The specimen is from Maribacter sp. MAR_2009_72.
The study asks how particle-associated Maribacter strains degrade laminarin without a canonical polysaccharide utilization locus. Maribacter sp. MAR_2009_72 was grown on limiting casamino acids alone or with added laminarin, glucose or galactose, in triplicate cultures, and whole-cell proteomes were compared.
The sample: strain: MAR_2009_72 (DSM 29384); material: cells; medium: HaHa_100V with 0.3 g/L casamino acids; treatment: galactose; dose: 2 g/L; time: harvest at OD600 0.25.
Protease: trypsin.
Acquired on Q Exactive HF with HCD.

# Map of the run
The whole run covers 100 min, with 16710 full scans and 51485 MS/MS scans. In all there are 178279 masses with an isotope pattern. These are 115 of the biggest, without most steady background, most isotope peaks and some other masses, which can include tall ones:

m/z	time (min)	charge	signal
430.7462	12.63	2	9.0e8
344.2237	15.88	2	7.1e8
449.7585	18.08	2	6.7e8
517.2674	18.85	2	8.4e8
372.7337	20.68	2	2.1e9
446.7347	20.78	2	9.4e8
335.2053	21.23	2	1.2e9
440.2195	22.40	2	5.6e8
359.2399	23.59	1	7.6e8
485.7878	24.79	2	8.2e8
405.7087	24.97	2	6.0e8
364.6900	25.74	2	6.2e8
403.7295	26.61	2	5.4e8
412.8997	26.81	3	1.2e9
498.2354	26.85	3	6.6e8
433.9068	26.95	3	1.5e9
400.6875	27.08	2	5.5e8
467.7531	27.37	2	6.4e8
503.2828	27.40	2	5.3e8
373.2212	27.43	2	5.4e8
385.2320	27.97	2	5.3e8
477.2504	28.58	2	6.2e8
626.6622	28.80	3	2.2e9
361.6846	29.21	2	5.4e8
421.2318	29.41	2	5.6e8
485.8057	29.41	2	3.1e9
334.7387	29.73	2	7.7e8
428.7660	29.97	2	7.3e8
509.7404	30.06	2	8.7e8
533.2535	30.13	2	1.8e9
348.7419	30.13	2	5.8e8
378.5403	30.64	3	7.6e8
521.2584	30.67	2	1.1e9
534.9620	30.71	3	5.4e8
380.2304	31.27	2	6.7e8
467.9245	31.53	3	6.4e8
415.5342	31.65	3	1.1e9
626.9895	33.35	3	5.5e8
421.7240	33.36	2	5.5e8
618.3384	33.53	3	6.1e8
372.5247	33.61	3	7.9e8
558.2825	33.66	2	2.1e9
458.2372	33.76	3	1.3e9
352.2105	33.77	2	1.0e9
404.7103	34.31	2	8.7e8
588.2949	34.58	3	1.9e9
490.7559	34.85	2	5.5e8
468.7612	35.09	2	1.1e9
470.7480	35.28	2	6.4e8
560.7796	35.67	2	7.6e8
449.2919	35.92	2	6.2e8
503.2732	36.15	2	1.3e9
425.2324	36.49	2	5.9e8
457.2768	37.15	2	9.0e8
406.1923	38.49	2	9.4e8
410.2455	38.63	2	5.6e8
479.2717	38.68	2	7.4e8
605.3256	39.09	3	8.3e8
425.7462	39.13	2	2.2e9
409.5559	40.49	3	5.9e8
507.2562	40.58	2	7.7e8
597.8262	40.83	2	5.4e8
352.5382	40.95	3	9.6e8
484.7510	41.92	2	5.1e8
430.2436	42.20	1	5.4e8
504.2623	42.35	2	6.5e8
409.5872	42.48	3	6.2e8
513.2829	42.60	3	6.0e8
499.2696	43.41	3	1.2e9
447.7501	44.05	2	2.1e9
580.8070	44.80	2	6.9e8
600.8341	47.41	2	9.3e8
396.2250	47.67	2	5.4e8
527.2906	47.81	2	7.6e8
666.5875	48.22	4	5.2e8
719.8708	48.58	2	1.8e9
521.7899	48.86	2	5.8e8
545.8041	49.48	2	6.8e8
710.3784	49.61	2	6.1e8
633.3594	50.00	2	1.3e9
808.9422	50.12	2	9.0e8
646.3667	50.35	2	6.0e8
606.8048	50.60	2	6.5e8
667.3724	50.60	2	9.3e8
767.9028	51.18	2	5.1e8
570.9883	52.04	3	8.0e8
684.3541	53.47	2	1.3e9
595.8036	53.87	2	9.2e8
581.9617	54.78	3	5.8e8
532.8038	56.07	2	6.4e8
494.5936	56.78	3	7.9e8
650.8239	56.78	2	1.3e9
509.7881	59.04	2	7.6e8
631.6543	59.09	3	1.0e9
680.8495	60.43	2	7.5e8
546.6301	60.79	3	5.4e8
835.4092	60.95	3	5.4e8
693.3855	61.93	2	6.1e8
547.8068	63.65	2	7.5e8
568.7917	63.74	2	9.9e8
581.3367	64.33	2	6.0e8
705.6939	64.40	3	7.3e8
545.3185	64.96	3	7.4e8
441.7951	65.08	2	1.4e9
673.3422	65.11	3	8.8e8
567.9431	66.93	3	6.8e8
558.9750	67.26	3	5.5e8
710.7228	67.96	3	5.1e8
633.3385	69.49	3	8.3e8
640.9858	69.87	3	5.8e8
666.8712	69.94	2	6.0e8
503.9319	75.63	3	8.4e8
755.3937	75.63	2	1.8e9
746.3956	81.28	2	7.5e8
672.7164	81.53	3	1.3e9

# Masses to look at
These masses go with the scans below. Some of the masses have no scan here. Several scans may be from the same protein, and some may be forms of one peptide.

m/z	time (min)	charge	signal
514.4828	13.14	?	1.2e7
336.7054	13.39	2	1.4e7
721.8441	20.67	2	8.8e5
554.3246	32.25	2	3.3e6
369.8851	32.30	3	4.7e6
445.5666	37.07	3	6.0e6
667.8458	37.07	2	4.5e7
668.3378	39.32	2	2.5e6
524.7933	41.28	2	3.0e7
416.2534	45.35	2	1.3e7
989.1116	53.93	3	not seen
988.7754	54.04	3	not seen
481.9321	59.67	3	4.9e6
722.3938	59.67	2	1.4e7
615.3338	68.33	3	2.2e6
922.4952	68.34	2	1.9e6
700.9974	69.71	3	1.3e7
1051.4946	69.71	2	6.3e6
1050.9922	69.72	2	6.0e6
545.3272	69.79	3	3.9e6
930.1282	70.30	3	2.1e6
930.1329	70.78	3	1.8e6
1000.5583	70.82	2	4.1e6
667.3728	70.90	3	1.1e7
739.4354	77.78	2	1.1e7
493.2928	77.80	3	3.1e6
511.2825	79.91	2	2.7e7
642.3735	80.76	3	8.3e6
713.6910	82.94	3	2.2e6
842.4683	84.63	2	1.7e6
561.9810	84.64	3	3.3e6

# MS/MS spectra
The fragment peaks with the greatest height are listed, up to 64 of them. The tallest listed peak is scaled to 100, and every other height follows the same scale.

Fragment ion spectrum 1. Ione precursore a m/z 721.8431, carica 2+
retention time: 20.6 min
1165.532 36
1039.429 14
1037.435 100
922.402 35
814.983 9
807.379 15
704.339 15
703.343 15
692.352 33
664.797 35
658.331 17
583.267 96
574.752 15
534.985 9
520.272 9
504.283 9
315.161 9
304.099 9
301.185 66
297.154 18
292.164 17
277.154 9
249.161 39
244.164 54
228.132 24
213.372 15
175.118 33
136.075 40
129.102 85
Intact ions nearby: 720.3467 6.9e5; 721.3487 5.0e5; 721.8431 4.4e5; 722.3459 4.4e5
Annotated peaks: 175.118 y_1, 504.283 y_4, 692.352 y_6, 807.379 y_7, 922.402 y_8, 1037.435 y_9, 1165.532 y_10, 583.267 y_10²⁺, 664.797 y_11²⁺, 277.154 b_2, 520.272 b_4, 574.752 y_10-NH3²⁺, 249.161 a_2, 292.164 int(YK), 136.075 imm(Y)
Match: IYKDDDSTVTER as its M+1 isotope, high, 99%

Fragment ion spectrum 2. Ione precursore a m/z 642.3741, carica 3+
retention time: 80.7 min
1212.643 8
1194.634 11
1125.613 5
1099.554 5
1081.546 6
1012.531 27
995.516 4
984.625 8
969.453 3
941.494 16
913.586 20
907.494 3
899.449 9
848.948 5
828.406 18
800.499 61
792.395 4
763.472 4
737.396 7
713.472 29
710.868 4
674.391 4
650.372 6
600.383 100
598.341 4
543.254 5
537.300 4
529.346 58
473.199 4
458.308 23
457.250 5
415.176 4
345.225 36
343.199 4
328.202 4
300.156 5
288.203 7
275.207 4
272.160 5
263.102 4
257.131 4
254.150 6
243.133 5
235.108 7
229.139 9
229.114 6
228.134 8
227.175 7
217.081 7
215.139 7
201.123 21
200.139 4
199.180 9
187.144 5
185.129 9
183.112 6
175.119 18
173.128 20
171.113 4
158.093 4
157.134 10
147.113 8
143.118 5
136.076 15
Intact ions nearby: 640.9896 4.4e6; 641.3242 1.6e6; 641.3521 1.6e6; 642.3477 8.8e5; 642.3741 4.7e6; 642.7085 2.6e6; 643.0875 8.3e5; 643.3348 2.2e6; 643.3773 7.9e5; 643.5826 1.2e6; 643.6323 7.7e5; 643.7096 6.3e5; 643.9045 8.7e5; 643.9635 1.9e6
Annotated peaks: 175.119 y_1, 288.203 y_2, 345.225 y_3, 458.308 y_4, 529.346 y_5, 600.383 y_6, 713.472 y_7, 800.499 y_8, 913.586 y_9, 984.625 y_10, 828.406 b_7, 941.494 b_8, 1012.531 b_9, 1125.613 b_10, 1212.643 b_11, 158.093 y_1-NH3, 328.202 y_3-NH3, 1194.634 b_11-H2O, 143.118 int(LG-CO), 157.134 int(IA-CO), 171.113 int(LG), 173.128 int(LS-CO), 183.112 int(LS-H2O), 185.129 int(IA), 200.139 int(NL-CO), 201.123 int(LS), 215.139 int(LE-CO), 228.134 int(NL), 243.133 int(LE), 254.150 int(ALS-H2O), 272.160 int(ALS), 300.156 int(DIA), 343.199 int(SLAA)
Match: IKNLEDDIALSLAALGIR, high, 99%
Protein: DNA segregation ATPase FtsK/SpoIIIE, S-DNA-T family (SAMN05192545_1796, A0ABY0UGR7, Maribacter dokdonensis)

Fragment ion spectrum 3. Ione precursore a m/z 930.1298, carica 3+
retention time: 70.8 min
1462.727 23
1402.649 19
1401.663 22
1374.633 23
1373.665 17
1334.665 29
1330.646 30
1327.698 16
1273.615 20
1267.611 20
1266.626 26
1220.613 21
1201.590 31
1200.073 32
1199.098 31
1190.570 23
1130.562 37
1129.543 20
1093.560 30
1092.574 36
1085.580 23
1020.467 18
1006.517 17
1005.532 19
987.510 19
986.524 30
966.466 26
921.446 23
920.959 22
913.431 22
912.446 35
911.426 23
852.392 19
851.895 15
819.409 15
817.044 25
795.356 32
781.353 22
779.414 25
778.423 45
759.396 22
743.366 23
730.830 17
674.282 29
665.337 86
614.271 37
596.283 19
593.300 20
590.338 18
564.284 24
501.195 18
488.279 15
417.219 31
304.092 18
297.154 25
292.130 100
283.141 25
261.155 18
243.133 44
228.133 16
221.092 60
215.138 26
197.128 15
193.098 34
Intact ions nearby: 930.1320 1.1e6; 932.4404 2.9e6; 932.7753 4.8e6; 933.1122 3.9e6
Annotated peaks: 261.155 y_2, 488.279 y_4, 986.524 y_8, 1085.580 y_9, 1327.698 y_11, 674.282 b_12²⁺, 730.830 b_13²⁺, 795.356 b_14²⁺, 851.895 b_15²⁺, 283.141 a_2, 852.392 b_15²⁺ M+1
Match: YFEPTHGGHSYAIELVEQIQNLNK as its M+1 isotope, medium, 70%

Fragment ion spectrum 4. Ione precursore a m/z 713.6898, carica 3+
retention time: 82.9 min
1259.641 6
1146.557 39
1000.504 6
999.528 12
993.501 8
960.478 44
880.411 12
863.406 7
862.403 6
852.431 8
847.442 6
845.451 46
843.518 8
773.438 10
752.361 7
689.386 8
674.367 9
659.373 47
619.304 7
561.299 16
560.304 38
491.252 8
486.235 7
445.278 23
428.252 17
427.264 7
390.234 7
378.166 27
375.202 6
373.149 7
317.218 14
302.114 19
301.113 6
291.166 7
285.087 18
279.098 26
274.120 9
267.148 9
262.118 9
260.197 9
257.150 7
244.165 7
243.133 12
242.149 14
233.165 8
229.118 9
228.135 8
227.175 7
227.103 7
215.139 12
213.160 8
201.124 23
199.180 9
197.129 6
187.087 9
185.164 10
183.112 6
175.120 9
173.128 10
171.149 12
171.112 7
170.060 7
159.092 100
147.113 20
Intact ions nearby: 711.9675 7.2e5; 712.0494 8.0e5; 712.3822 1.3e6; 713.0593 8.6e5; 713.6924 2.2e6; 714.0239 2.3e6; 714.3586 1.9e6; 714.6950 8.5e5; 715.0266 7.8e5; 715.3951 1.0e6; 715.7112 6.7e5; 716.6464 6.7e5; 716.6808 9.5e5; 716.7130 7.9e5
Annotated peaks: 147.113 y_1, 260.197 y_2, 317.218 y_3, 445.278 y_4, 560.304 y_5, 659.373 y_6, 845.451 y_7, 960.478 y_8, 1146.557 y_9, 1259.641 y_10, 279.098 b_2, 378.166 b_3, 491.252 b_4, 619.304 b_5, 880.411 b_8, 993.501 b_9, 427.264 y_4-H2O, 428.252 y_4-NH3, 752.361 y_13-NH3²⁺, 862.403 b_8-H2O, 852.431 a_8, 171.112 int(GL), 185.164 int(VL-CO), 213.160 int(VL), 242.149 int(LQ), 262.118 int(GGF), 274.120 int(WD-CO), 301.113 int(DQG), 302.114 int(WD), 375.202 int(GGFI), 159.092 imm(W), 863.406 b_8-H2O M+1
Match: YDVLQGGFIWDWVDQGLK, high, 99%
Protein: Beta-galactosidase (SAMN05192545_0901, A0ABY0U6X0, Maribacter dokdonensis)

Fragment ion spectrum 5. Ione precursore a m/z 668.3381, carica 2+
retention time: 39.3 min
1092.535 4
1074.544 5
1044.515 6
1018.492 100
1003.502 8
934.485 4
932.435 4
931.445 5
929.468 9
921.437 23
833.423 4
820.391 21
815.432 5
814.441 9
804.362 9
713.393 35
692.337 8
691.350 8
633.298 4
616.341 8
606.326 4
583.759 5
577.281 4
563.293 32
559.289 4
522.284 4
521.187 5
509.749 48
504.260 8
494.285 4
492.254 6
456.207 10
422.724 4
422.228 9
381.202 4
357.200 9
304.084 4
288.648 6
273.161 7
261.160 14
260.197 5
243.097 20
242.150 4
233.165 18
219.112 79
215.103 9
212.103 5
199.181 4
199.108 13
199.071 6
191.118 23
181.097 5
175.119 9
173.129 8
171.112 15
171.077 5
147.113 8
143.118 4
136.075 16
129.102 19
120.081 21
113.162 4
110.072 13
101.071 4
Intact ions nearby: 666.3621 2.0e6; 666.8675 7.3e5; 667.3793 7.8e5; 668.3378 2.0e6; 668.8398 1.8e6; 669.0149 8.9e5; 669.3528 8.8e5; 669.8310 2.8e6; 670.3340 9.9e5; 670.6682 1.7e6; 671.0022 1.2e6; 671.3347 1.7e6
Annotated peaks: 175.119 y_1, 563.293 y_4, 691.350 y_5, 820.391 y_6, 921.437 y_7, 1018.492 y_8, 509.749 y_8²⁺, 559.289 y_9²⁺, 219.112 b_2, 191.118 a_2, 143.118 int(AV-CO), 171.112 int(AV), 181.097 int(PT-H2O), 199.108 int(PT), 456.207 int(PTQ(deam)Q), 101.071 imm(Q), 120.081 imm(F), 136.075 imm(Y)
Match: FAVPTQ(deam)QPQYR, medium, 65%; alternatively FAVPTQQ(deam)PQYR, very low, 35%

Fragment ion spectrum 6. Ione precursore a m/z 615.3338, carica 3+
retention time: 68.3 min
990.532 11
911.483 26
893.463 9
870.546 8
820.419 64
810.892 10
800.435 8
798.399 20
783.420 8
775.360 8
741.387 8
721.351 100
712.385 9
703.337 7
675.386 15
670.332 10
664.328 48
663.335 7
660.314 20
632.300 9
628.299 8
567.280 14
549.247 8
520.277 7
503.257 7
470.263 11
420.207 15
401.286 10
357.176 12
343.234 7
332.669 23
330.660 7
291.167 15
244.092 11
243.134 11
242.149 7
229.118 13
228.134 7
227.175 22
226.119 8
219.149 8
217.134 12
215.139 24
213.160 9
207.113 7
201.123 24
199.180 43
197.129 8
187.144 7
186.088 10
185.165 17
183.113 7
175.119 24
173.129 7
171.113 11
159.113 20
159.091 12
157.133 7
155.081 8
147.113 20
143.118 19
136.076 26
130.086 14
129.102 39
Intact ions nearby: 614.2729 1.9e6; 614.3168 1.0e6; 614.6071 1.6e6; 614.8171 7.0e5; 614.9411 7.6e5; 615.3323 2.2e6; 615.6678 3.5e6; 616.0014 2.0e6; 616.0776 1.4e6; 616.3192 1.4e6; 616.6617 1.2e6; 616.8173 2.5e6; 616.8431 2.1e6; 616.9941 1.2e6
Annotated peaks: 147.113 y_1, 291.167 y_3, 420.207 y_4, 567.280 y_5, 664.328 y_6, 332.669 y_6²⁺, 721.351 y_7, 820.419 y_8, 990.532 y_10, 227.175 b_2, 470.263 b_4, 712.385 b_6, 783.420 b_7, 911.483 b_9, 129.102 y_1-H2O, 130.086 y_1-NH3, 703.337 y_7-H2O, 893.463 b_9-H2O, 199.180 a_2, 143.118 int(GI-CO), 155.081 int(GP), 171.113 int(GI), 185.165 int(IV-CO), 201.123 int(ID-CO), 213.160 int(IV), 215.139 int(LE-CO), 229.118 int(ID), 242.149 int(QL), 243.134 int(LE), 244.092 int(DQ), 357.176 int(IDQ)
Match: IIDQLEAAGIVGPFEGSK, high, 99%
Protein: DNA segregation ATPase FtsK/SpoIIIE, S-DNA-T family (SAMN05192545_1796, A0ABY0UGR7, Maribacter dokdonensis)

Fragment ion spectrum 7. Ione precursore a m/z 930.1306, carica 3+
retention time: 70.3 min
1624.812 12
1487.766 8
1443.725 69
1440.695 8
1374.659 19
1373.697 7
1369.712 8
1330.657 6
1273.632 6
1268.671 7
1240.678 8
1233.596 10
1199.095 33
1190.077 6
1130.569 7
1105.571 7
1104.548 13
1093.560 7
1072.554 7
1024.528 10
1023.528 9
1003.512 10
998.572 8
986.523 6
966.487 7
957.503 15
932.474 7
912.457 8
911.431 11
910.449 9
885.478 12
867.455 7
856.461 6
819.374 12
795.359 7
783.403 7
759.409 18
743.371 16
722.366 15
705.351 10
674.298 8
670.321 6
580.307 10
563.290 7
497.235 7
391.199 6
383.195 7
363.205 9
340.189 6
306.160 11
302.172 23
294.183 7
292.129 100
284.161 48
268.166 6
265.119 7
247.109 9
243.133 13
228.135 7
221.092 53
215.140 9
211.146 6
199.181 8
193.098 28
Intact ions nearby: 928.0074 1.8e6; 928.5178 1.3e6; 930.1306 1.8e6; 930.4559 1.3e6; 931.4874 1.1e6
Annotated peaks: 986.523 y_8, 783.403 y_21³⁺, 674.298 b_12²⁺, 795.359 b_14²⁺
Match: YFEPTHGGHSYAIELVEQIQNLNK as its M+1 isotope, low, 50%

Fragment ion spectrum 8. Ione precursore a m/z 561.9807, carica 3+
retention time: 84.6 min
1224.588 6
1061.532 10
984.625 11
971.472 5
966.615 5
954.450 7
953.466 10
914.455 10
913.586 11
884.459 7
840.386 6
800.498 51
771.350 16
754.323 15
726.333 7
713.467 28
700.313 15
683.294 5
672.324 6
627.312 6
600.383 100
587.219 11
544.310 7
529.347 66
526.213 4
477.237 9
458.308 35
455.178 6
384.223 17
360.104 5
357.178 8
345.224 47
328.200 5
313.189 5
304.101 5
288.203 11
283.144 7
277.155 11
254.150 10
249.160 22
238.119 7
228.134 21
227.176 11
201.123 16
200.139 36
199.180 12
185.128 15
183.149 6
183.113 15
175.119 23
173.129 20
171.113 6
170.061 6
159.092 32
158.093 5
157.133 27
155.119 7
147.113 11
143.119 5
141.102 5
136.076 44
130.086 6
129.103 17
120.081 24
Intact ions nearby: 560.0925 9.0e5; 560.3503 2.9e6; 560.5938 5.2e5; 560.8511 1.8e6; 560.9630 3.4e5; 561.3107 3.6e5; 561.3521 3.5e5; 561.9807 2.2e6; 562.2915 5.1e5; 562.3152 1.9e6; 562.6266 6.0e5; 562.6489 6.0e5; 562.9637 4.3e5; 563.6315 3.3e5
Relative to scan 2, the neutral mass is about 241.18 Da lighter. Recurring here: that scan's y_3, y_4, y_5, y_6, y_7, y_8, y_9 and y_10. Shifted by that mass: that scan's b_8 to 700.313 (b_6 here), b_9 to 771.350 (b_7 here), b_11 to 971.472 (b_9 here).
Annotated peaks: 175.119 y_1, 288.203 y_2, 345.224 y_3, 458.308 y_4, 529.347 y_5, 600.383 y_6, 713.467 y_7, 800.498 y_8, 913.586 y_9, 984.625 y_10, 228.134 b_2, 357.178 b_3, 700.313 b_6, 771.350 b_7, 971.472 b_9, 158.093 y_1-NH3, 328.200 y_3-NH3, 966.615 y_10-H2O, 455.178 b_4-NH3, 683.294 b_6-NH3, 754.323 b_7-NH3, 953.466 b_9-H2O, 954.450 b_9-NH3, 200.139 a_2, 672.324 a_6, 143.119 int(LG-CO), 171.113 int(LG), 173.129 int(LS-CO), 183.113 int(LS-H2O), 201.123 int(LS), 313.189 int(AALG), 360.104 int(EDD)
Match: NLEDDIALSLAALGIR, high, 99%
Protein: DNA segregation ATPase FtsK/SpoIIIE, S-DNA-T family (SAMN05192545_1796, A0ABY0UGR7, Maribacter dokdonensis)
Likely also present: ALYIYFSSLVDEHK/3 at m/z 562.29, with 147.113 y_1, 185.128 b_2, 627.312 y_5, 914.455 y_8, 1061.532 y_9, 1224.588 y_10

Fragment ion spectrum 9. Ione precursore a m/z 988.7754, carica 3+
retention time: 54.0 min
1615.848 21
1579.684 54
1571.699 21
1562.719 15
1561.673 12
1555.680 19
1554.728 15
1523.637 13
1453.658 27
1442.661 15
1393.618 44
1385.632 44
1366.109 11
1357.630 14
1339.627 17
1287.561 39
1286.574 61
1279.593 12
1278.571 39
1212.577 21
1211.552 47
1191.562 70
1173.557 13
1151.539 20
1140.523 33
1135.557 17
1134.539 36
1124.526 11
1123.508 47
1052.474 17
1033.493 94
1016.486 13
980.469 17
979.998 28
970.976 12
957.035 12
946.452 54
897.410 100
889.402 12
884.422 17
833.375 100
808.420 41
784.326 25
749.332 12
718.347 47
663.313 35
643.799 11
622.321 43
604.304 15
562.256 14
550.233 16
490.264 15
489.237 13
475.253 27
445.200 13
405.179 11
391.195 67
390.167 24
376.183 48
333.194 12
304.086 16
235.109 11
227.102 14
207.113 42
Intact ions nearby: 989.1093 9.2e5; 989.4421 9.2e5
Annotated peaks: 391.195 y_3, 490.264 y_4, 604.304 y_5, 718.347 y_6, 833.375 y_7, 946.452 y_8, 1033.493 y_9, 1134.539 y_10, 1191.562 y_11, 1393.618 y_13, 1579.684 y_15, 235.109 b_2, 784.326 b_7, 897.410 b_8, 1123.508 b_10, 562.256 b_10²⁺, 1286.574 b_11, 1385.632 b_12, 1442.661 b_13, 1571.699 b_14, 1287.561 b_24²⁺, 1173.557 y_11-H2O, 1561.673 y_15-H2O, 207.113 a_2, 227.102 int(PE), 390.167 int(PEY), 489.237 int(PEYV), 663.313 int(PDAHEL)
Match: AYPDAHELPEYVGEDSGTSLDNNVSER, high, 99%
Protein: DNA segregation ATPase FtsK/SpoIIIE, S-DNA-T family (SAMN05192545_1796, A0ABY0UGR7, Maribacter dokdonensis)
Likely also present: TGYTTNQASNMWFVNDK/2 at m/z 988.95, with 376.183 y_3, 475.253 y_4, 622.321 y_5, 1211.552 y_10, 1453.658 y_12

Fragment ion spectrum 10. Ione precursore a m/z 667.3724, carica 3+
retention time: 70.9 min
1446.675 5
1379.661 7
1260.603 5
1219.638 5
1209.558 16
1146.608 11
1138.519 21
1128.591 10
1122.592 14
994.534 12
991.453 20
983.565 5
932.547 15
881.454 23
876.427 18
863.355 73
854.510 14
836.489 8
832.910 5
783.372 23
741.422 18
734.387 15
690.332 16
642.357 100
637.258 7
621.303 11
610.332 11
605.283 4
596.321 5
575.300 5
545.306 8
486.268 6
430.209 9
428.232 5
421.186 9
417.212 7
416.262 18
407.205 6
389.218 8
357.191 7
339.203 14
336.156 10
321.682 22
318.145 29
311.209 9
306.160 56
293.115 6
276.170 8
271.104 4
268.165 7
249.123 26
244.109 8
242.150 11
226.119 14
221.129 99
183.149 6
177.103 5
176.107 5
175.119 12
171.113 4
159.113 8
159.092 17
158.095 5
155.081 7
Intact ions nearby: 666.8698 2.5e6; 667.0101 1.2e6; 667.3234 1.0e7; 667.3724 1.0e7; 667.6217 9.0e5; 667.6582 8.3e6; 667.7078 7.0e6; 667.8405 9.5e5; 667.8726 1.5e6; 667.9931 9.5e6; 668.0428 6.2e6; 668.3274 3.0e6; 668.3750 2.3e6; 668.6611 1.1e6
Annotated peaks: 175.119 y_1, 416.262 y_4, 545.306 y_5, 642.357 y_6, 321.682 y_6²⁺, 983.565 y_9, 741.422 b_8, 854.510 b_9, 1146.608 b_11, 158.095 y_1-NH3, 155.081 b_2-H2O, 268.165 b_3-H2O, 836.489 b_9-H2O, 1128.591 b_11-H2O, 242.150 int(AGI)
Match: ATIGPTVTLYEIVPEAGIR, fairly high, 90%
Protein: a variant or close relative of DNA segregation ATPase FtsK/SpoIIIE, S-DNA-T family (SAMN05192545_1796, A0ABY0UGR7, Maribacter dokdonensis)

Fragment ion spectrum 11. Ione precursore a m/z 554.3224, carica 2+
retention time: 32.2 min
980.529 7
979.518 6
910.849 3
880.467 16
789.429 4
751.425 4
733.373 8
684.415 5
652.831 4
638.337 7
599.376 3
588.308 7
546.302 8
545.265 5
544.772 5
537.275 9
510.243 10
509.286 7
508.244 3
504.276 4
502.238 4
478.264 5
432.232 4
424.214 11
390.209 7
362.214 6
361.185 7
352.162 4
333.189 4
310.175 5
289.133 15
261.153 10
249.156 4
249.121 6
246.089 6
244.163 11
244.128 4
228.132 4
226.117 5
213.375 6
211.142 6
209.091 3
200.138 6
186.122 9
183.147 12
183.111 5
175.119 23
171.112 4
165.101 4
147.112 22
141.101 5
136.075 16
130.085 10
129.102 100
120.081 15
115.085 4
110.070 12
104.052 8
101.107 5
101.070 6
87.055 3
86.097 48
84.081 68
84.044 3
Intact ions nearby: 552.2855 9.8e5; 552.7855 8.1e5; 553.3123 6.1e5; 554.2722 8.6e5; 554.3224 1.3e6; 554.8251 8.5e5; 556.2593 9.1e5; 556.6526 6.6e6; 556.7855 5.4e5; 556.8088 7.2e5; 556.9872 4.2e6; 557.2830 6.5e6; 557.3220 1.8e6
Annotated peaks: 147.112 y_1, 261.153 y_2, 424.214 y_3, 638.337 y_5, 751.425 y_6, 880.467 y_7, 684.415 b_6, 129.102 y_1-H2O, 130.085 y_1-NH3, 244.128 y_2-NH3, 211.142 b_2-NH3, 101.107 a_1, 84.044 imm(E-H2O), 84.081 imm(K-NH3), 86.097 imm(L/I), 87.055 imm(N), 136.075 imm(Y)
Match: KVELTLYNK, fairly high, 90%
Protein: DNA segregation ATPase FtsK/SpoIIIE, S-DNA-T family (SAMN05192545_1796, A0ABY0UGR7, Maribacter dokdonensis)

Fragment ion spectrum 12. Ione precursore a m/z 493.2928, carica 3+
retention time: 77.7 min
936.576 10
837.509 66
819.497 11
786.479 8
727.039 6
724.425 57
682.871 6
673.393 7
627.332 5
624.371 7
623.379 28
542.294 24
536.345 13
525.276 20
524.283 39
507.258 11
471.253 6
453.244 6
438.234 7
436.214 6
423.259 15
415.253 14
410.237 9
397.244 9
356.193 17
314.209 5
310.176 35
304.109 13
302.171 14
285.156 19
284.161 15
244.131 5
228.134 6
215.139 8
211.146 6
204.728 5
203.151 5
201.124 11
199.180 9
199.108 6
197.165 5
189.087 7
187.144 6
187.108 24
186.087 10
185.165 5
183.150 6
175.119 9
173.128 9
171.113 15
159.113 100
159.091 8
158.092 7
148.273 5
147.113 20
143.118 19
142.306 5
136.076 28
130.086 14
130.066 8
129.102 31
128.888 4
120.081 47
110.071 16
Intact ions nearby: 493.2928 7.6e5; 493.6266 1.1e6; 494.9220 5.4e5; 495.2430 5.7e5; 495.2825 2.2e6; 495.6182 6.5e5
Annotated peaks: 147.113 y_1, 310.176 y_2, 423.259 y_3, 536.345 y_4, 623.379 y_5, 724.425 y_6, 837.509 y_7, 936.576 y_8, 187.108 b_2, 244.131 b_3, 471.253 b_5, 542.294 b_6, 129.102 y_1-H2O, 130.086 y_1-NH3, 819.497 y_7-H2O, 453.244 b_5-H2O, 524.283 b_6-H2O, 159.113 a_2, 143.118 int(GL-CO), 158.092 int(NA-CO), 171.113 int(GL), 173.128 int(SL-CO), 186.087 int(NA), 187.144 int(LT-CO), 189.087 int(TS), 201.124 int(SL), 215.139 int(LT), 228.134 int(LN), 284.161 int(LTS-H2O), 285.156 int(GLN), 302.171 int(LTS), 314.209 int(VLT), 356.193 int(GLNA), 415.253 int(LTSL), 136.076 imm(Y)
Match: SVGLNAVLTSLLYK, high, 99%
Protein: DNA segregation ATPase FtsK/SpoIIIE, S-DNA-T family (SAMN05192545_1796, A0ABY0UGR7, Maribacter dokdonensis)

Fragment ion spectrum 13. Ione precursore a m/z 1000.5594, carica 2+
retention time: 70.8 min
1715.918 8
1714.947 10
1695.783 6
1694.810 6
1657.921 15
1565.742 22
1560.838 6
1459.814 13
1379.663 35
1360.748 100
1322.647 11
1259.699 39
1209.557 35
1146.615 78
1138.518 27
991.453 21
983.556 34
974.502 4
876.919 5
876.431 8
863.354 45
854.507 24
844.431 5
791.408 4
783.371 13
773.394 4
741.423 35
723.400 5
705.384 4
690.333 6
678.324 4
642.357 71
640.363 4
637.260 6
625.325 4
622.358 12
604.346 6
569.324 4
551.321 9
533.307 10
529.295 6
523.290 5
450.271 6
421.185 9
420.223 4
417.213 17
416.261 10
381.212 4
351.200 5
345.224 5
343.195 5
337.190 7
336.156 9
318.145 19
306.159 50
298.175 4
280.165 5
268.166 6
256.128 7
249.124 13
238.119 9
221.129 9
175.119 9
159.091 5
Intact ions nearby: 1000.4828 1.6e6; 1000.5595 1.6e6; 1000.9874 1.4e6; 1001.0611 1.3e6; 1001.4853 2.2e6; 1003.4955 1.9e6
The same neutral mass as scan 10, in a different charge state and at about the same time. Shared peaks include that scan's b_8, b_9, b_11, y_1, y_4, y_6 and y_9.
Annotated peaks: 175.119 y_1, 345.224 y_3, 416.261 y_4, 642.357 y_6, 983.556 y_9, 1360.748 y_12, 1459.814 y_13, 1560.838 y_14, 1657.921 y_15, 1714.947 y_16, 343.195 b_4, 640.363 b_7, 741.423 b_8, 854.507 b_9, 1146.615 b_11, 1259.699 b_12, 625.325 y_6-NH3, 268.166 b_3-H2O, 523.290 b_6-H2O, 622.358 b_7-H2O, 723.400 b_8-H2O, 238.119 int(GPT-H2O), 256.128 int(GPT), 280.165 int(PTV-H2O), 298.175 int(PTV)
Match: ATIGPTVTLYEIVPEAGIR, high, 99%
Protein: a variant or close relative of DNA segregation ATPase FtsK/SpoIIIE, S-DNA-T family (SAMN05192545_1796, A0ABY0UGR7, Maribacter dokdonensis)

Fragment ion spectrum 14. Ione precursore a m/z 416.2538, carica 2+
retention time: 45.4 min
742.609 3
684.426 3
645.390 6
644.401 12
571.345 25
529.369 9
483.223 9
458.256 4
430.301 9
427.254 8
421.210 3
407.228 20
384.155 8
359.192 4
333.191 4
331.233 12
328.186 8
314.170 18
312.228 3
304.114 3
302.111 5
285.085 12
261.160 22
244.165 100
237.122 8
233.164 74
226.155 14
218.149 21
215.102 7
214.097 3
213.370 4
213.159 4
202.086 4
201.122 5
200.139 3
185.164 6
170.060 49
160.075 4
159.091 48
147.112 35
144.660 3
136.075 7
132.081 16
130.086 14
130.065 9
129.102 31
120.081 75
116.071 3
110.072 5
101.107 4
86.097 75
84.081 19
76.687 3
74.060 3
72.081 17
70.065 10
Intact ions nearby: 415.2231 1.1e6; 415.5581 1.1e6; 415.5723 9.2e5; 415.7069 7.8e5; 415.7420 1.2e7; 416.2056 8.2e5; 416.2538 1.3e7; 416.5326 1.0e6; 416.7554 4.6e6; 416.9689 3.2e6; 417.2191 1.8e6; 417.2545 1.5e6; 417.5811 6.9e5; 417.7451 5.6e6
Annotated peaks: 147.112 y_1, 244.165 y_2, 359.192 y_3, 458.256 y_4, 571.345 y_5, 684.426 y_6, 261.160 b_2, 129.102 y_1-H2O, 130.086 y_1-NH3, 226.155 y_2-H2O, 233.164 a_2, 185.164 int(LV-CO), 213.159 int(LV), 215.102 int(VD), 328.186 int(LVD), 70.065 imm(P), 72.081 imm(V), 84.081 imm(K-NH3), 86.097 imm(L/I), 101.107 imm(K), 120.081 imm(F)
Match: FILVDPK, high, 99%
Protein: DNA segregation ATPase FtsK/SpoIIIE, S-DNA-T family (SAMN05192545_1796, A0ABY0UGR7, Maribacter dokdonensis)

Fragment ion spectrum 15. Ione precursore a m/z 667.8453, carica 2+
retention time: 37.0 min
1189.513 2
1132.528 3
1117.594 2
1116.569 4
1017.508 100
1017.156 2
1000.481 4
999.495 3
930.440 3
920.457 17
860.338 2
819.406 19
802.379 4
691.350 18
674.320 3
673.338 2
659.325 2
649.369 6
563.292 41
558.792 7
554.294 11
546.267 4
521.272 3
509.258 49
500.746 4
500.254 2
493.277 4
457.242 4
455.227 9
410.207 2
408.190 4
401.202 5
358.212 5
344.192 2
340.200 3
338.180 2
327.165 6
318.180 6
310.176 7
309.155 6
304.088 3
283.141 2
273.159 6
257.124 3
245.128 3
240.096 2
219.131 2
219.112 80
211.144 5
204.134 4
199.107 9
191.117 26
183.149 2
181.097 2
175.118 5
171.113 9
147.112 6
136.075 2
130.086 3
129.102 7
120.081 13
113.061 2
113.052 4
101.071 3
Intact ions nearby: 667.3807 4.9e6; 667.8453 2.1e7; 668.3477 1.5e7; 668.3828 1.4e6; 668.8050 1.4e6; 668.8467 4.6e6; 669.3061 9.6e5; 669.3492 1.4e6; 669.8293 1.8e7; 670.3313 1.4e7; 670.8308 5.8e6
Annotated peaks: 175.118 y_1, 338.180 y_2, 563.292 y_4, 691.350 y_5, 819.406 y_6, 410.207 y_6²⁺, 920.457 y_7, 1017.508 y_8, 509.258 y_8²⁺, 1116.569 y_9, 558.792 y_9²⁺, 219.112 b_2, 318.180 b_3, 546.267 y_4-NH3, 674.320 y_5-NH3, 802.379 y_6-NH3, 999.495 y_8-H2O, 1000.481 y_8-NH3, 500.254 y_8-H2O²⁺, 500.746 y_8-NH3²⁺, 191.117 a_2, 659.325 parent-NH3²⁺, 171.113 int(AV), 181.097 int(PT-H2O), 199.107 int(PT), 257.124 int(QQ), 309.155 int(PTQ-H2O), 327.165 int(PTQ), 455.227 int(PTQQ), 101.071 imm(Q), 120.081 imm(F), 136.075 imm(Y)
Match: FAVPTQQPQYR, high, 99%

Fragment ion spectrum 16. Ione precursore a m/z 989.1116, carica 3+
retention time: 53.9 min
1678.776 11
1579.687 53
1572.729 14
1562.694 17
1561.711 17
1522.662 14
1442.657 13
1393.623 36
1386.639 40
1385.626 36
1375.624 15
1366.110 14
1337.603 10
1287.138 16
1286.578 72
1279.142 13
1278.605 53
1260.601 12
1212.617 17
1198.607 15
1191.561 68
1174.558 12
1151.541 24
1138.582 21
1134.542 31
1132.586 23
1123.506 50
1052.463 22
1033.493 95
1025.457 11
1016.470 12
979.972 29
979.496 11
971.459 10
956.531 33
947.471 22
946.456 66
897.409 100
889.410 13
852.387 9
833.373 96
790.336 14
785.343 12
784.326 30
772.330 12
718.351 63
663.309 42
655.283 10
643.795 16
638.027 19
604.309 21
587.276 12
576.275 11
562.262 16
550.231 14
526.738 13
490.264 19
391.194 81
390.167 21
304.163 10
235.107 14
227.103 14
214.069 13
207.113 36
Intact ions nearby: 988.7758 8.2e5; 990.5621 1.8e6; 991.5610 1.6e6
Annotated peaks: 304.163 y_2, 391.194 y_3, 490.264 y_4, 604.309 y_5, 718.351 y_6, 833.373 y_7, 946.456 y_8, 1033.493 y_9, 1134.542 y_10, 1191.561 y_11, 1278.605 y_12, 1393.623 y_13, 1522.662 y_14, 1579.687 y_15, 790.336 y_15²⁺, 1678.776 y_16, 235.107 b_2, 655.283 b_6, 784.326 b_7, 897.409 b_8, 1123.506 b_10, 562.262 b_10²⁺, 1286.578 b_11, 643.795 b_11²⁺, 1385.626 b_12, 1442.657 b_13, 587.276 y_5-NH3, 1016.470 y_9-NH3, 1260.601 y_12-H2O, 1375.624 y_13-H2O, 1025.457 y_19-H2O²⁺, 207.113 a_2, 227.103 int(PE), 390.167 int(PEY), 663.309 int(PDAHEL), 1386.639 b_12 M+1
Match: AYPDAHELPEYVGEDSGTSLDNNVSER as its M+1 isotope, high, 99%
Protein: DNA segregation ATPase FtsK/SpoIIIE, S-DNA-T family (SAMN05192545_1796, A0ABY0UGR7, Maribacter dokdonensis)

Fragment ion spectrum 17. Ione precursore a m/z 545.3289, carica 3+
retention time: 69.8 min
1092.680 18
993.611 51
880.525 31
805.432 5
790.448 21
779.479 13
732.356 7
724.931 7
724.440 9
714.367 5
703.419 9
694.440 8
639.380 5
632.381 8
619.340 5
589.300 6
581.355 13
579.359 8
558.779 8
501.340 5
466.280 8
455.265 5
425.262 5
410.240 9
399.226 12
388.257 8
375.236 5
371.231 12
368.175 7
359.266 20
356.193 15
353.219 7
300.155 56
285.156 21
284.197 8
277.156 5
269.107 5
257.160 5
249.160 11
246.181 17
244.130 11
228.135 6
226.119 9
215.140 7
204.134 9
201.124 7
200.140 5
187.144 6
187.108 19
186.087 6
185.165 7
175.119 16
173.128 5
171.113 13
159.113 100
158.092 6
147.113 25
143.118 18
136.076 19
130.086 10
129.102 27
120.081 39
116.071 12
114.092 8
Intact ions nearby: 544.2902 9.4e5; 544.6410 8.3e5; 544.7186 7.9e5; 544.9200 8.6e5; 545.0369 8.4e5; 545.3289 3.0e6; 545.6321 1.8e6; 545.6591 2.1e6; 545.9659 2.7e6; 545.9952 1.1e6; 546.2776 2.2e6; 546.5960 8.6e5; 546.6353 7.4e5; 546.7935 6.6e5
Relative to scan 12, this peptide measures about 156.11 Da heavier. The peaks in common include that scan's b_2 and b_3. Shifted by that mass: that scan's y_2 to 466.280 (y_3 here), y_3 to 579.359 (y_4 here), y_5 to 779.479 (y_6 here), y_6 to 880.525 (y_7 here), y_7 to 993.611 (y_8 here).
Annotated peaks: 175.119 y_1, 466.280 y_3, 579.359 y_4, 779.479 y_6, 880.525 y_7, 993.611 y_8, 1092.680 y_9, 639.380 y_11²⁺, 724.440 y_13²⁺, 187.108 b_2, 244.130 b_3, 158.092 y_1-NH3, 226.119 b_3-H2O, 159.113 a_2, 284.197 int(AVL), 285.156 int(GLN), 356.193 int(GLNA), 136.076 imm(Y)
Match: SVGLNAVLTSLLYKR, high, 99%
Protein: DNA segregation ATPase FtsK/SpoIIIE, S-DNA-T family (SAMN05192545_1796, A0ABY0UGR7, Maribacter dokdonensis)

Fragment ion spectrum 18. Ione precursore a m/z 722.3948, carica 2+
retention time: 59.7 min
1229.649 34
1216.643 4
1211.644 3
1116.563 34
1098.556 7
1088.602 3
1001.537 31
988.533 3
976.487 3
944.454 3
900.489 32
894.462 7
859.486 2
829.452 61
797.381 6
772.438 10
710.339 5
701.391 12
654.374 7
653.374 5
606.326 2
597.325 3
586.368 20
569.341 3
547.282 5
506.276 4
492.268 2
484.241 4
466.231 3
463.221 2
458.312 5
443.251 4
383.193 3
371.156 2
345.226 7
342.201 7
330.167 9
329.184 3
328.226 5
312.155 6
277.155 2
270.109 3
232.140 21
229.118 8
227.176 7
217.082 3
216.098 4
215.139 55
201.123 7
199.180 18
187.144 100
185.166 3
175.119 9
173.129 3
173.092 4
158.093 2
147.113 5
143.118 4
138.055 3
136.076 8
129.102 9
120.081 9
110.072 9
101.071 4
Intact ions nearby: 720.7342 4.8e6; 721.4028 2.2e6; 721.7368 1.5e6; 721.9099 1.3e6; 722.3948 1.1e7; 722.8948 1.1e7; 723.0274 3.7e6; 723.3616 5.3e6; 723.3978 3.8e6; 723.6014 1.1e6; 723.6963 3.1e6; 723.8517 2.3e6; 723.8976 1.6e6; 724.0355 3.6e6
Annotated peaks: 175.119 y_1, 232.140 y_2, 345.226 y_3, 458.312 y_4, 586.368 y_5, 701.391 y_6, 772.438 y_7, 829.452 y_8, 900.489 y_9, 1001.537 y_10, 1116.563 y_11, 1229.649 y_12, 215.139 b_2, 328.226 b_3, 443.251 b_4, 158.093 y_1-NH3, 569.341 y_5-NH3, 492.268 y_10-H2O²⁺, 1098.556 y_11-H2O, 1211.644 y_12-H2O, 606.326 y_12-H2O²⁺, 597.325 b_6-H2O, 187.144 a_2, 173.092 int(TA), 199.180 int(IL-CO), 201.123 int(LD-CO), 217.082 int(DT), 227.176 int(IL), 229.118 int(LD), 312.155 int(LDT-H2O), 330.167 int(LDT), 342.201 int(ILD), 101.071 imm(Q)
Match: TILDTAGADQLIGR, high, 99%
Protein: DNA segregation ATPase FtsK/SpoIIIE, S-DNA-T family (SAMN05192545_1796, A0ABY0UGR7, Maribacter dokdonensis)

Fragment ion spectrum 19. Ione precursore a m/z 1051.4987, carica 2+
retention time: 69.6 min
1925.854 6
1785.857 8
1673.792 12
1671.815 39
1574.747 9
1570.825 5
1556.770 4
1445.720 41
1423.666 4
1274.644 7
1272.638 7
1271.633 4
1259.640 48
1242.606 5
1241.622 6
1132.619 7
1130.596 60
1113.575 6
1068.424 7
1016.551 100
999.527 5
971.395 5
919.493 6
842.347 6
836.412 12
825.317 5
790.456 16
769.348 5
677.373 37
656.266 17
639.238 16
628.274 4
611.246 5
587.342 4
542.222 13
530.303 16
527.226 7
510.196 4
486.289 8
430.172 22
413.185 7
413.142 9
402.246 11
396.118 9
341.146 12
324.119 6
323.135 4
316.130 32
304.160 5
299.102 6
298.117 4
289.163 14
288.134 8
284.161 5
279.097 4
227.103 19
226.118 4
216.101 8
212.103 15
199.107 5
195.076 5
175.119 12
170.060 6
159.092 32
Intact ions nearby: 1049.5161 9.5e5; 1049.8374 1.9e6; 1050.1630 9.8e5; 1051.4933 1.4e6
Annotated peaks: 175.119 y_1, 289.163 y_2, 402.246 y_3, 530.303 y_4, 677.373 y_5, 790.456 y_6, 919.493 y_7, 1016.551 y_8, 1130.596 y_9, 1259.640 y_10, 1445.720 y_11, 1671.815 y_13, 836.412 y_13²⁺, 1785.857 y_14, 316.130 b_2, 430.172 b_3, 527.226 b_4, 656.266 b_5, 842.347 b_6, 971.395 b_7, 999.527 y_8-NH3, 1113.575 y_9-NH3, 1241.622 y_10-H2O, 1242.606 y_10-NH3, 298.117 b_2-H2O, 413.142 b_3-NH3, 510.196 b_4-NH3, 639.238 b_5-NH3, 825.317 b_6-NH3, 288.134 a_2, 628.274 a_5, 199.107 int(PE-CO), 212.103 int(NP), 227.103 int(PE), 323.135 int(ENP-H2O), 341.146 int(ENP), 413.185 int(PEW), 542.222 int(PEWE), 159.092 imm(W)
Match: WENPEWENPEIFQINR as its M+1 isotope, high, 99%
Protein: Beta-galactosidase (SAMN05192545_0901, A0ABY0U6X0, Maribacter dokdonensis)

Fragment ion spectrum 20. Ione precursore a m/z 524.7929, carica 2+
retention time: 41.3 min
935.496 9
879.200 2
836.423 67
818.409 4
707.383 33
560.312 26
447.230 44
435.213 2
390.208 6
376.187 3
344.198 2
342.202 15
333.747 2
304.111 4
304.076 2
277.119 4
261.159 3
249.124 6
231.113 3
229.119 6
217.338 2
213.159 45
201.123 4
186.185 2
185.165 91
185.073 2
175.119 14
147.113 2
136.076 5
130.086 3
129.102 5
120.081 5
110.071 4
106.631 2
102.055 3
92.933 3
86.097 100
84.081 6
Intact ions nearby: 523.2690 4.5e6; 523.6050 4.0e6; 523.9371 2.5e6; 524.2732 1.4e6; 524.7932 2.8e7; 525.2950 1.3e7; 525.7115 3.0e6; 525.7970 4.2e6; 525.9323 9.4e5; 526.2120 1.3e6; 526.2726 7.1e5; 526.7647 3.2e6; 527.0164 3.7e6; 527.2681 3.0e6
Annotated peaks: 175.119 y_1, 390.208 y_3, 447.230 y_4, 560.312 y_5, 707.383 y_6, 836.423 y_7, 935.496 y_8, 213.159 b_2, 342.202 b_3, 818.409 y_7-H2O, 185.165 a_2, 201.123 int(VE-CO), 229.119 int(VE), 249.124 int(EF-CO), 261.159 int(FI), 277.119 int(EF), 376.187 int(VEF), 86.097 imm(L/I), 102.055 imm(E), 120.081 imm(F)
Match: IVEFIGSQR, high, 99%
Protein: DNA segregation ATPase FtsK/SpoIIIE, S-DNA-T family (SAMN05192545_1796, A0ABY0UGR7, Maribacter dokdonensis)

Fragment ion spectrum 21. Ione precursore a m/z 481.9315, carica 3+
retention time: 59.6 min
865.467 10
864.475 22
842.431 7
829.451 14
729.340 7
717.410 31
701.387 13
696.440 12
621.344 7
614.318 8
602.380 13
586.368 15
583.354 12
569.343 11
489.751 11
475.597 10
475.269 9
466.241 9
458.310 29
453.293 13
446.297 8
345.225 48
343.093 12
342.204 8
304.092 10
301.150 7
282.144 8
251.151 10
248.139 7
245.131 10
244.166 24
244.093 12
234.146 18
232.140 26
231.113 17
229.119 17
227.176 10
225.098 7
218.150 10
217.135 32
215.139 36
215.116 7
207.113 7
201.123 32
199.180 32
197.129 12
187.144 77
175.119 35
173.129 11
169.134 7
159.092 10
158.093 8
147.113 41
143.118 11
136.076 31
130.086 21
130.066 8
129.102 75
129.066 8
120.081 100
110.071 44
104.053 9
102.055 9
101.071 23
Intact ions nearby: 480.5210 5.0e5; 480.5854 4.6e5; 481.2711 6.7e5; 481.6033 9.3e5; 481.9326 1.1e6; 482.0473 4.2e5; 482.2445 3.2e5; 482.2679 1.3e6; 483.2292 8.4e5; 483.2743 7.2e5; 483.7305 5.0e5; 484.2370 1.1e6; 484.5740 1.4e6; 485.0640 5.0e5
The same neutral mass as scan 18, at another charge and at about the same time. Recurring here: scan 18's b_2, y_1, y_2, y_3, y_4, y_5, y_6 and y_8.
Annotated peaks: 175.119 y_1, 232.140 y_2, 345.225 y_3, 458.310 y_4, 586.368 y_5, 701.387 y_6, 829.451 y_8, 215.139 b_2, 158.093 y_1-NH3, 215.116 y_2-NH3, 569.343 y_5-NH3, 197.129 b_2-H2O, 187.144 a_2, 244.093 int(GAD), 301.150 int(TAGA), 342.204 int(ILD), 101.071 imm(Q)
Match: TILDTAGADQLIGR, high, 99%
Protein: DNA segregation ATPase FtsK/SpoIIIE, S-DNA-T family (SAMN05192545_1796, A0ABY0UGR7, Maribacter dokdonensis)

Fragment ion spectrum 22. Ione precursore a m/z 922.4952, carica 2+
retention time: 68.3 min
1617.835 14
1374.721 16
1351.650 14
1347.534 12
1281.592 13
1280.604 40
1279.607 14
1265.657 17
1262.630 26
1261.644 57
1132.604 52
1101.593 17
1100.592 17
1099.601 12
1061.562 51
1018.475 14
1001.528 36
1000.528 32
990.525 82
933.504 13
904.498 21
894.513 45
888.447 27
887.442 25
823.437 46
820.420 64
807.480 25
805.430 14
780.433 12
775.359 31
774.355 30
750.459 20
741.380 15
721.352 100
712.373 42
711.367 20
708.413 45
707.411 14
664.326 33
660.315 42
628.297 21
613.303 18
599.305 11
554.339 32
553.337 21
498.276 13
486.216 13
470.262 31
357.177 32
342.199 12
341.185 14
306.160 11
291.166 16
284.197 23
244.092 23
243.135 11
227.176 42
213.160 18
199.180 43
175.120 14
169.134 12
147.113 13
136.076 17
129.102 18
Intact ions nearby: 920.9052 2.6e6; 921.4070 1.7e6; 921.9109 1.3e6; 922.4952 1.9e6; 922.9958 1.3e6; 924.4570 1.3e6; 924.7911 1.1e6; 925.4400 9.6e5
Same neutral mass as scan 6, in a different charge state and at about the same time. Recurring here: scan 6's b_2, b_4, y_1, y_3, y_6, y_7, y_8 and y_10.
Annotated peaks: 147.113 y_1, 291.166 y_3, 664.326 y_6, 721.352 y_7, 820.420 y_8, 933.504 y_9, 990.525 y_10, 1061.562 y_11, 1132.604 y_12, 1261.644 y_13, 1374.721 y_14, 227.176 b_2, 342.199 b_3, 470.262 b_4, 129.102 y_1-H2O, 199.180 a_2, 357.177 int(IDQ), 486.216 int(DQLE)
Match: IIDQLEAAGIVGPFEGSK, high, 99%
Protein: DNA segregation ATPase FtsK/SpoIIIE, S-DNA-T family (SAMN05192545_1796, A0ABY0UGR7, Maribacter dokdonensis)

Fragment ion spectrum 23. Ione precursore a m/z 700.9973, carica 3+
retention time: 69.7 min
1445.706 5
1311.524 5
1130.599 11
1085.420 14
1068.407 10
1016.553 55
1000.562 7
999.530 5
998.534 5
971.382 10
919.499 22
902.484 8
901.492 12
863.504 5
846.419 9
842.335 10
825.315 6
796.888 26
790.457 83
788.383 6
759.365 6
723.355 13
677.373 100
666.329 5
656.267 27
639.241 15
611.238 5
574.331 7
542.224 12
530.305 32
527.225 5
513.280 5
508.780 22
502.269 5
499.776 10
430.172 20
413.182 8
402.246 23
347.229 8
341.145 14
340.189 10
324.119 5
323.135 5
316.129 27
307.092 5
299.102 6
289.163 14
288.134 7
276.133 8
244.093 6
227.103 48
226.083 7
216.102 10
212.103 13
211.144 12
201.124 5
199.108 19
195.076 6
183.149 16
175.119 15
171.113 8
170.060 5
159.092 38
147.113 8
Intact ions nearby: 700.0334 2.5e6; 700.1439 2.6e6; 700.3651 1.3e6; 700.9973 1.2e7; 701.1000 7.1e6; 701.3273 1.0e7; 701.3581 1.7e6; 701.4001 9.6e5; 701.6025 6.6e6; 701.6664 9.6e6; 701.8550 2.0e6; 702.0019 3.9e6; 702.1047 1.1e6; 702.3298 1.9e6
Annotated peaks: 175.119 y_1, 289.163 y_2, 402.246 y_3, 530.305 y_4, 677.373 y_5, 790.457 y_6, 919.499 y_7, 1016.553 y_8, 508.780 y_8²⁺, 1130.599 y_9, 1445.706 y_11, 316.129 b_2, 430.172 b_3, 527.225 b_4, 656.267 b_5, 971.382 b_7, 1311.524 b_10, 513.280 y_4-NH3, 901.492 y_7-H2O, 998.534 y_8-H2O, 999.530 y_8-NH3, 499.776 y_8-H2O²⁺, 639.241 b_5-NH3, 825.315 b_6-NH3, 1068.407 b_8-NH3, 288.134 a_2, 199.108 int(PE-CO), 212.103 int(NP), 226.083 int(EN-H2O), 227.103 int(PE), 244.093 int(EN), 276.133 int(FQ), 323.135 int(ENP-H2O), 340.189 int(PEI), 341.145 int(ENP), 413.182 int(PEW), 542.224 int(PEWE), 159.092 imm(W)
Match: WENPEWENPEIFQINR, high, 99%
Protein: Beta-galactosidase (SAMN05192545_0901, A0ABY0U6X0, Maribacter dokdonensis)

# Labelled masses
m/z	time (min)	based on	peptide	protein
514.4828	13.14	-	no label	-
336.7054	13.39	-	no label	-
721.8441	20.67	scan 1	IYKDDDSTVTER as its M+1 isotope	-
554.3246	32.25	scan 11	KVELTLYNK	DNA segregation ATPase FtsK/SpoIIIE, S-DNA-T family (A0ABY0UGR7)
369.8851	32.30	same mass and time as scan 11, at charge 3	KVELTLYNK	DNA segregation ATPase FtsK/SpoIIIE, S-DNA-T family (A0ABY0UGR7)
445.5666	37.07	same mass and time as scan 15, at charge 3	FAVPTQQPQYR	-
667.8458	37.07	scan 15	FAVPTQQPQYR	-
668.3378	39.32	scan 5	FAVPTQ(deam)QPQYR (site uncertain)	-
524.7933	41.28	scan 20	IVEFIGSQR	DNA segregation ATPase FtsK/SpoIIIE, S-DNA-T family (A0ABY0UGR7)
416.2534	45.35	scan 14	FILVDPK	DNA segregation ATPase FtsK/SpoIIIE, S-DNA-T family (A0ABY0UGR7)
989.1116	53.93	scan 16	AYPDAHELPEYVGEDSGTSLDNNVSER as its M+1 isotope	DNA segregation ATPase FtsK/SpoIIIE, S-DNA-T family (A0ABY0UGR7)
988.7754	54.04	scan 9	AYPDAHELPEYVGEDSGTSLDNNVSER	DNA segregation ATPase FtsK/SpoIIIE, S-DNA-T family (A0ABY0UGR7)
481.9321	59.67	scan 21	TILDTAGADQLIGR	DNA segregation ATPase FtsK/SpoIIIE, S-DNA-T family (A0ABY0UGR7)
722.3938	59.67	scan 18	TILDTAGADQLIGR	DNA segregation ATPase FtsK/SpoIIIE, S-DNA-T family (A0ABY0UGR7)
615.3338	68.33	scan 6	IIDQLEAAGIVGPFEGSK	DNA segregation ATPase FtsK/SpoIIIE, S-DNA-T family (A0ABY0UGR7)
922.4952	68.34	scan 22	IIDQLEAAGIVGPFEGSK	DNA segregation ATPase FtsK/SpoIIIE, S-DNA-T family (A0ABY0UGR7)
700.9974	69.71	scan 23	WENPEWENPEIFQINR	Beta-galactosidase (A0ABY0U6X0)
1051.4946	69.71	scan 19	WENPEWENPEIFQINR as its M+1 isotope	Beta-galactosidase (A0ABY0U6X0)
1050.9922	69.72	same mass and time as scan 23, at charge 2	WENPEWENPEIFQINR	Beta-galactosidase (A0ABY0U6X0)
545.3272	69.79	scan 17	SVGLNAVLTSLLYKR	DNA segregation ATPase FtsK/SpoIIIE, S-DNA-T family (A0ABY0UGR7)
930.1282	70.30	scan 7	YFEPTHGGHSYAIELVEQIQNLNK as its M+1 isotope (only a guess)	-
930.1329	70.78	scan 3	YFEPTHGGHSYAIELVEQIQNLNK as its M+1 isotope (uncertain)	-
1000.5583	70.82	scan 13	ATIGPTVTLYEIVPEAGIR	a variant or close relative of DNA segregation ATPase FtsK/SpoIIIE, S-DNA-T family (A0ABY0UGR7)
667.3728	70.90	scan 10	ATIGPTVTLYEIVPEAGIR	a variant or close relative of DNA segregation ATPase FtsK/SpoIIIE, S-DNA-T family (A0ABY0UGR7)
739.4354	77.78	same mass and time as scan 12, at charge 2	SVGLNAVLTSLLYK	DNA segregation ATPase FtsK/SpoIIIE, S-DNA-T family (A0ABY0UGR7)
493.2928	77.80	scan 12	SVGLNAVLTSLLYK	DNA segregation ATPase FtsK/SpoIIIE, S-DNA-T family (A0ABY0UGR7)
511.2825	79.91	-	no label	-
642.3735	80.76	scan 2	IKNLEDDIALSLAALGIR	DNA segregation ATPase FtsK/SpoIIIE, S-DNA-T family (A0ABY0UGR7)
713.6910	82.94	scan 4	YDVLQGGFIWDWVDQGLK	Beta-galactosidase (A0ABY0U6X0)
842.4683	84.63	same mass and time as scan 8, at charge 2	NLEDDIALSLAALGIR	DNA segregation ATPase FtsK/SpoIIIE, S-DNA-T family (A0ABY0UGR7)
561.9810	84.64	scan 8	NLEDDIALSLAALGIR	DNA segregation ATPase FtsK/SpoIIIE, S-DNA-T family (A0ABY0UGR7)

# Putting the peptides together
- Scans 2, 6, 8, 9, 10, 11, 12, 13, 14, 16, 17, 18, 20, 21 and 22: 11 peptides of DNA segregation ATPase FtsK/SpoIIIE, S-DNA-T family (SAMN05192545_1796, A0ABY0UGR7, Maribacter dokdonensis) or of its close relatives.
- Scans 4, 19 and 23: 2 peptides of Beta-galactosidase (SAMN05192545_0901, A0ABY0U6X0, Maribacter dokdonensis). These scans cover residues 31-46 and 579-596 of its 1068 residues.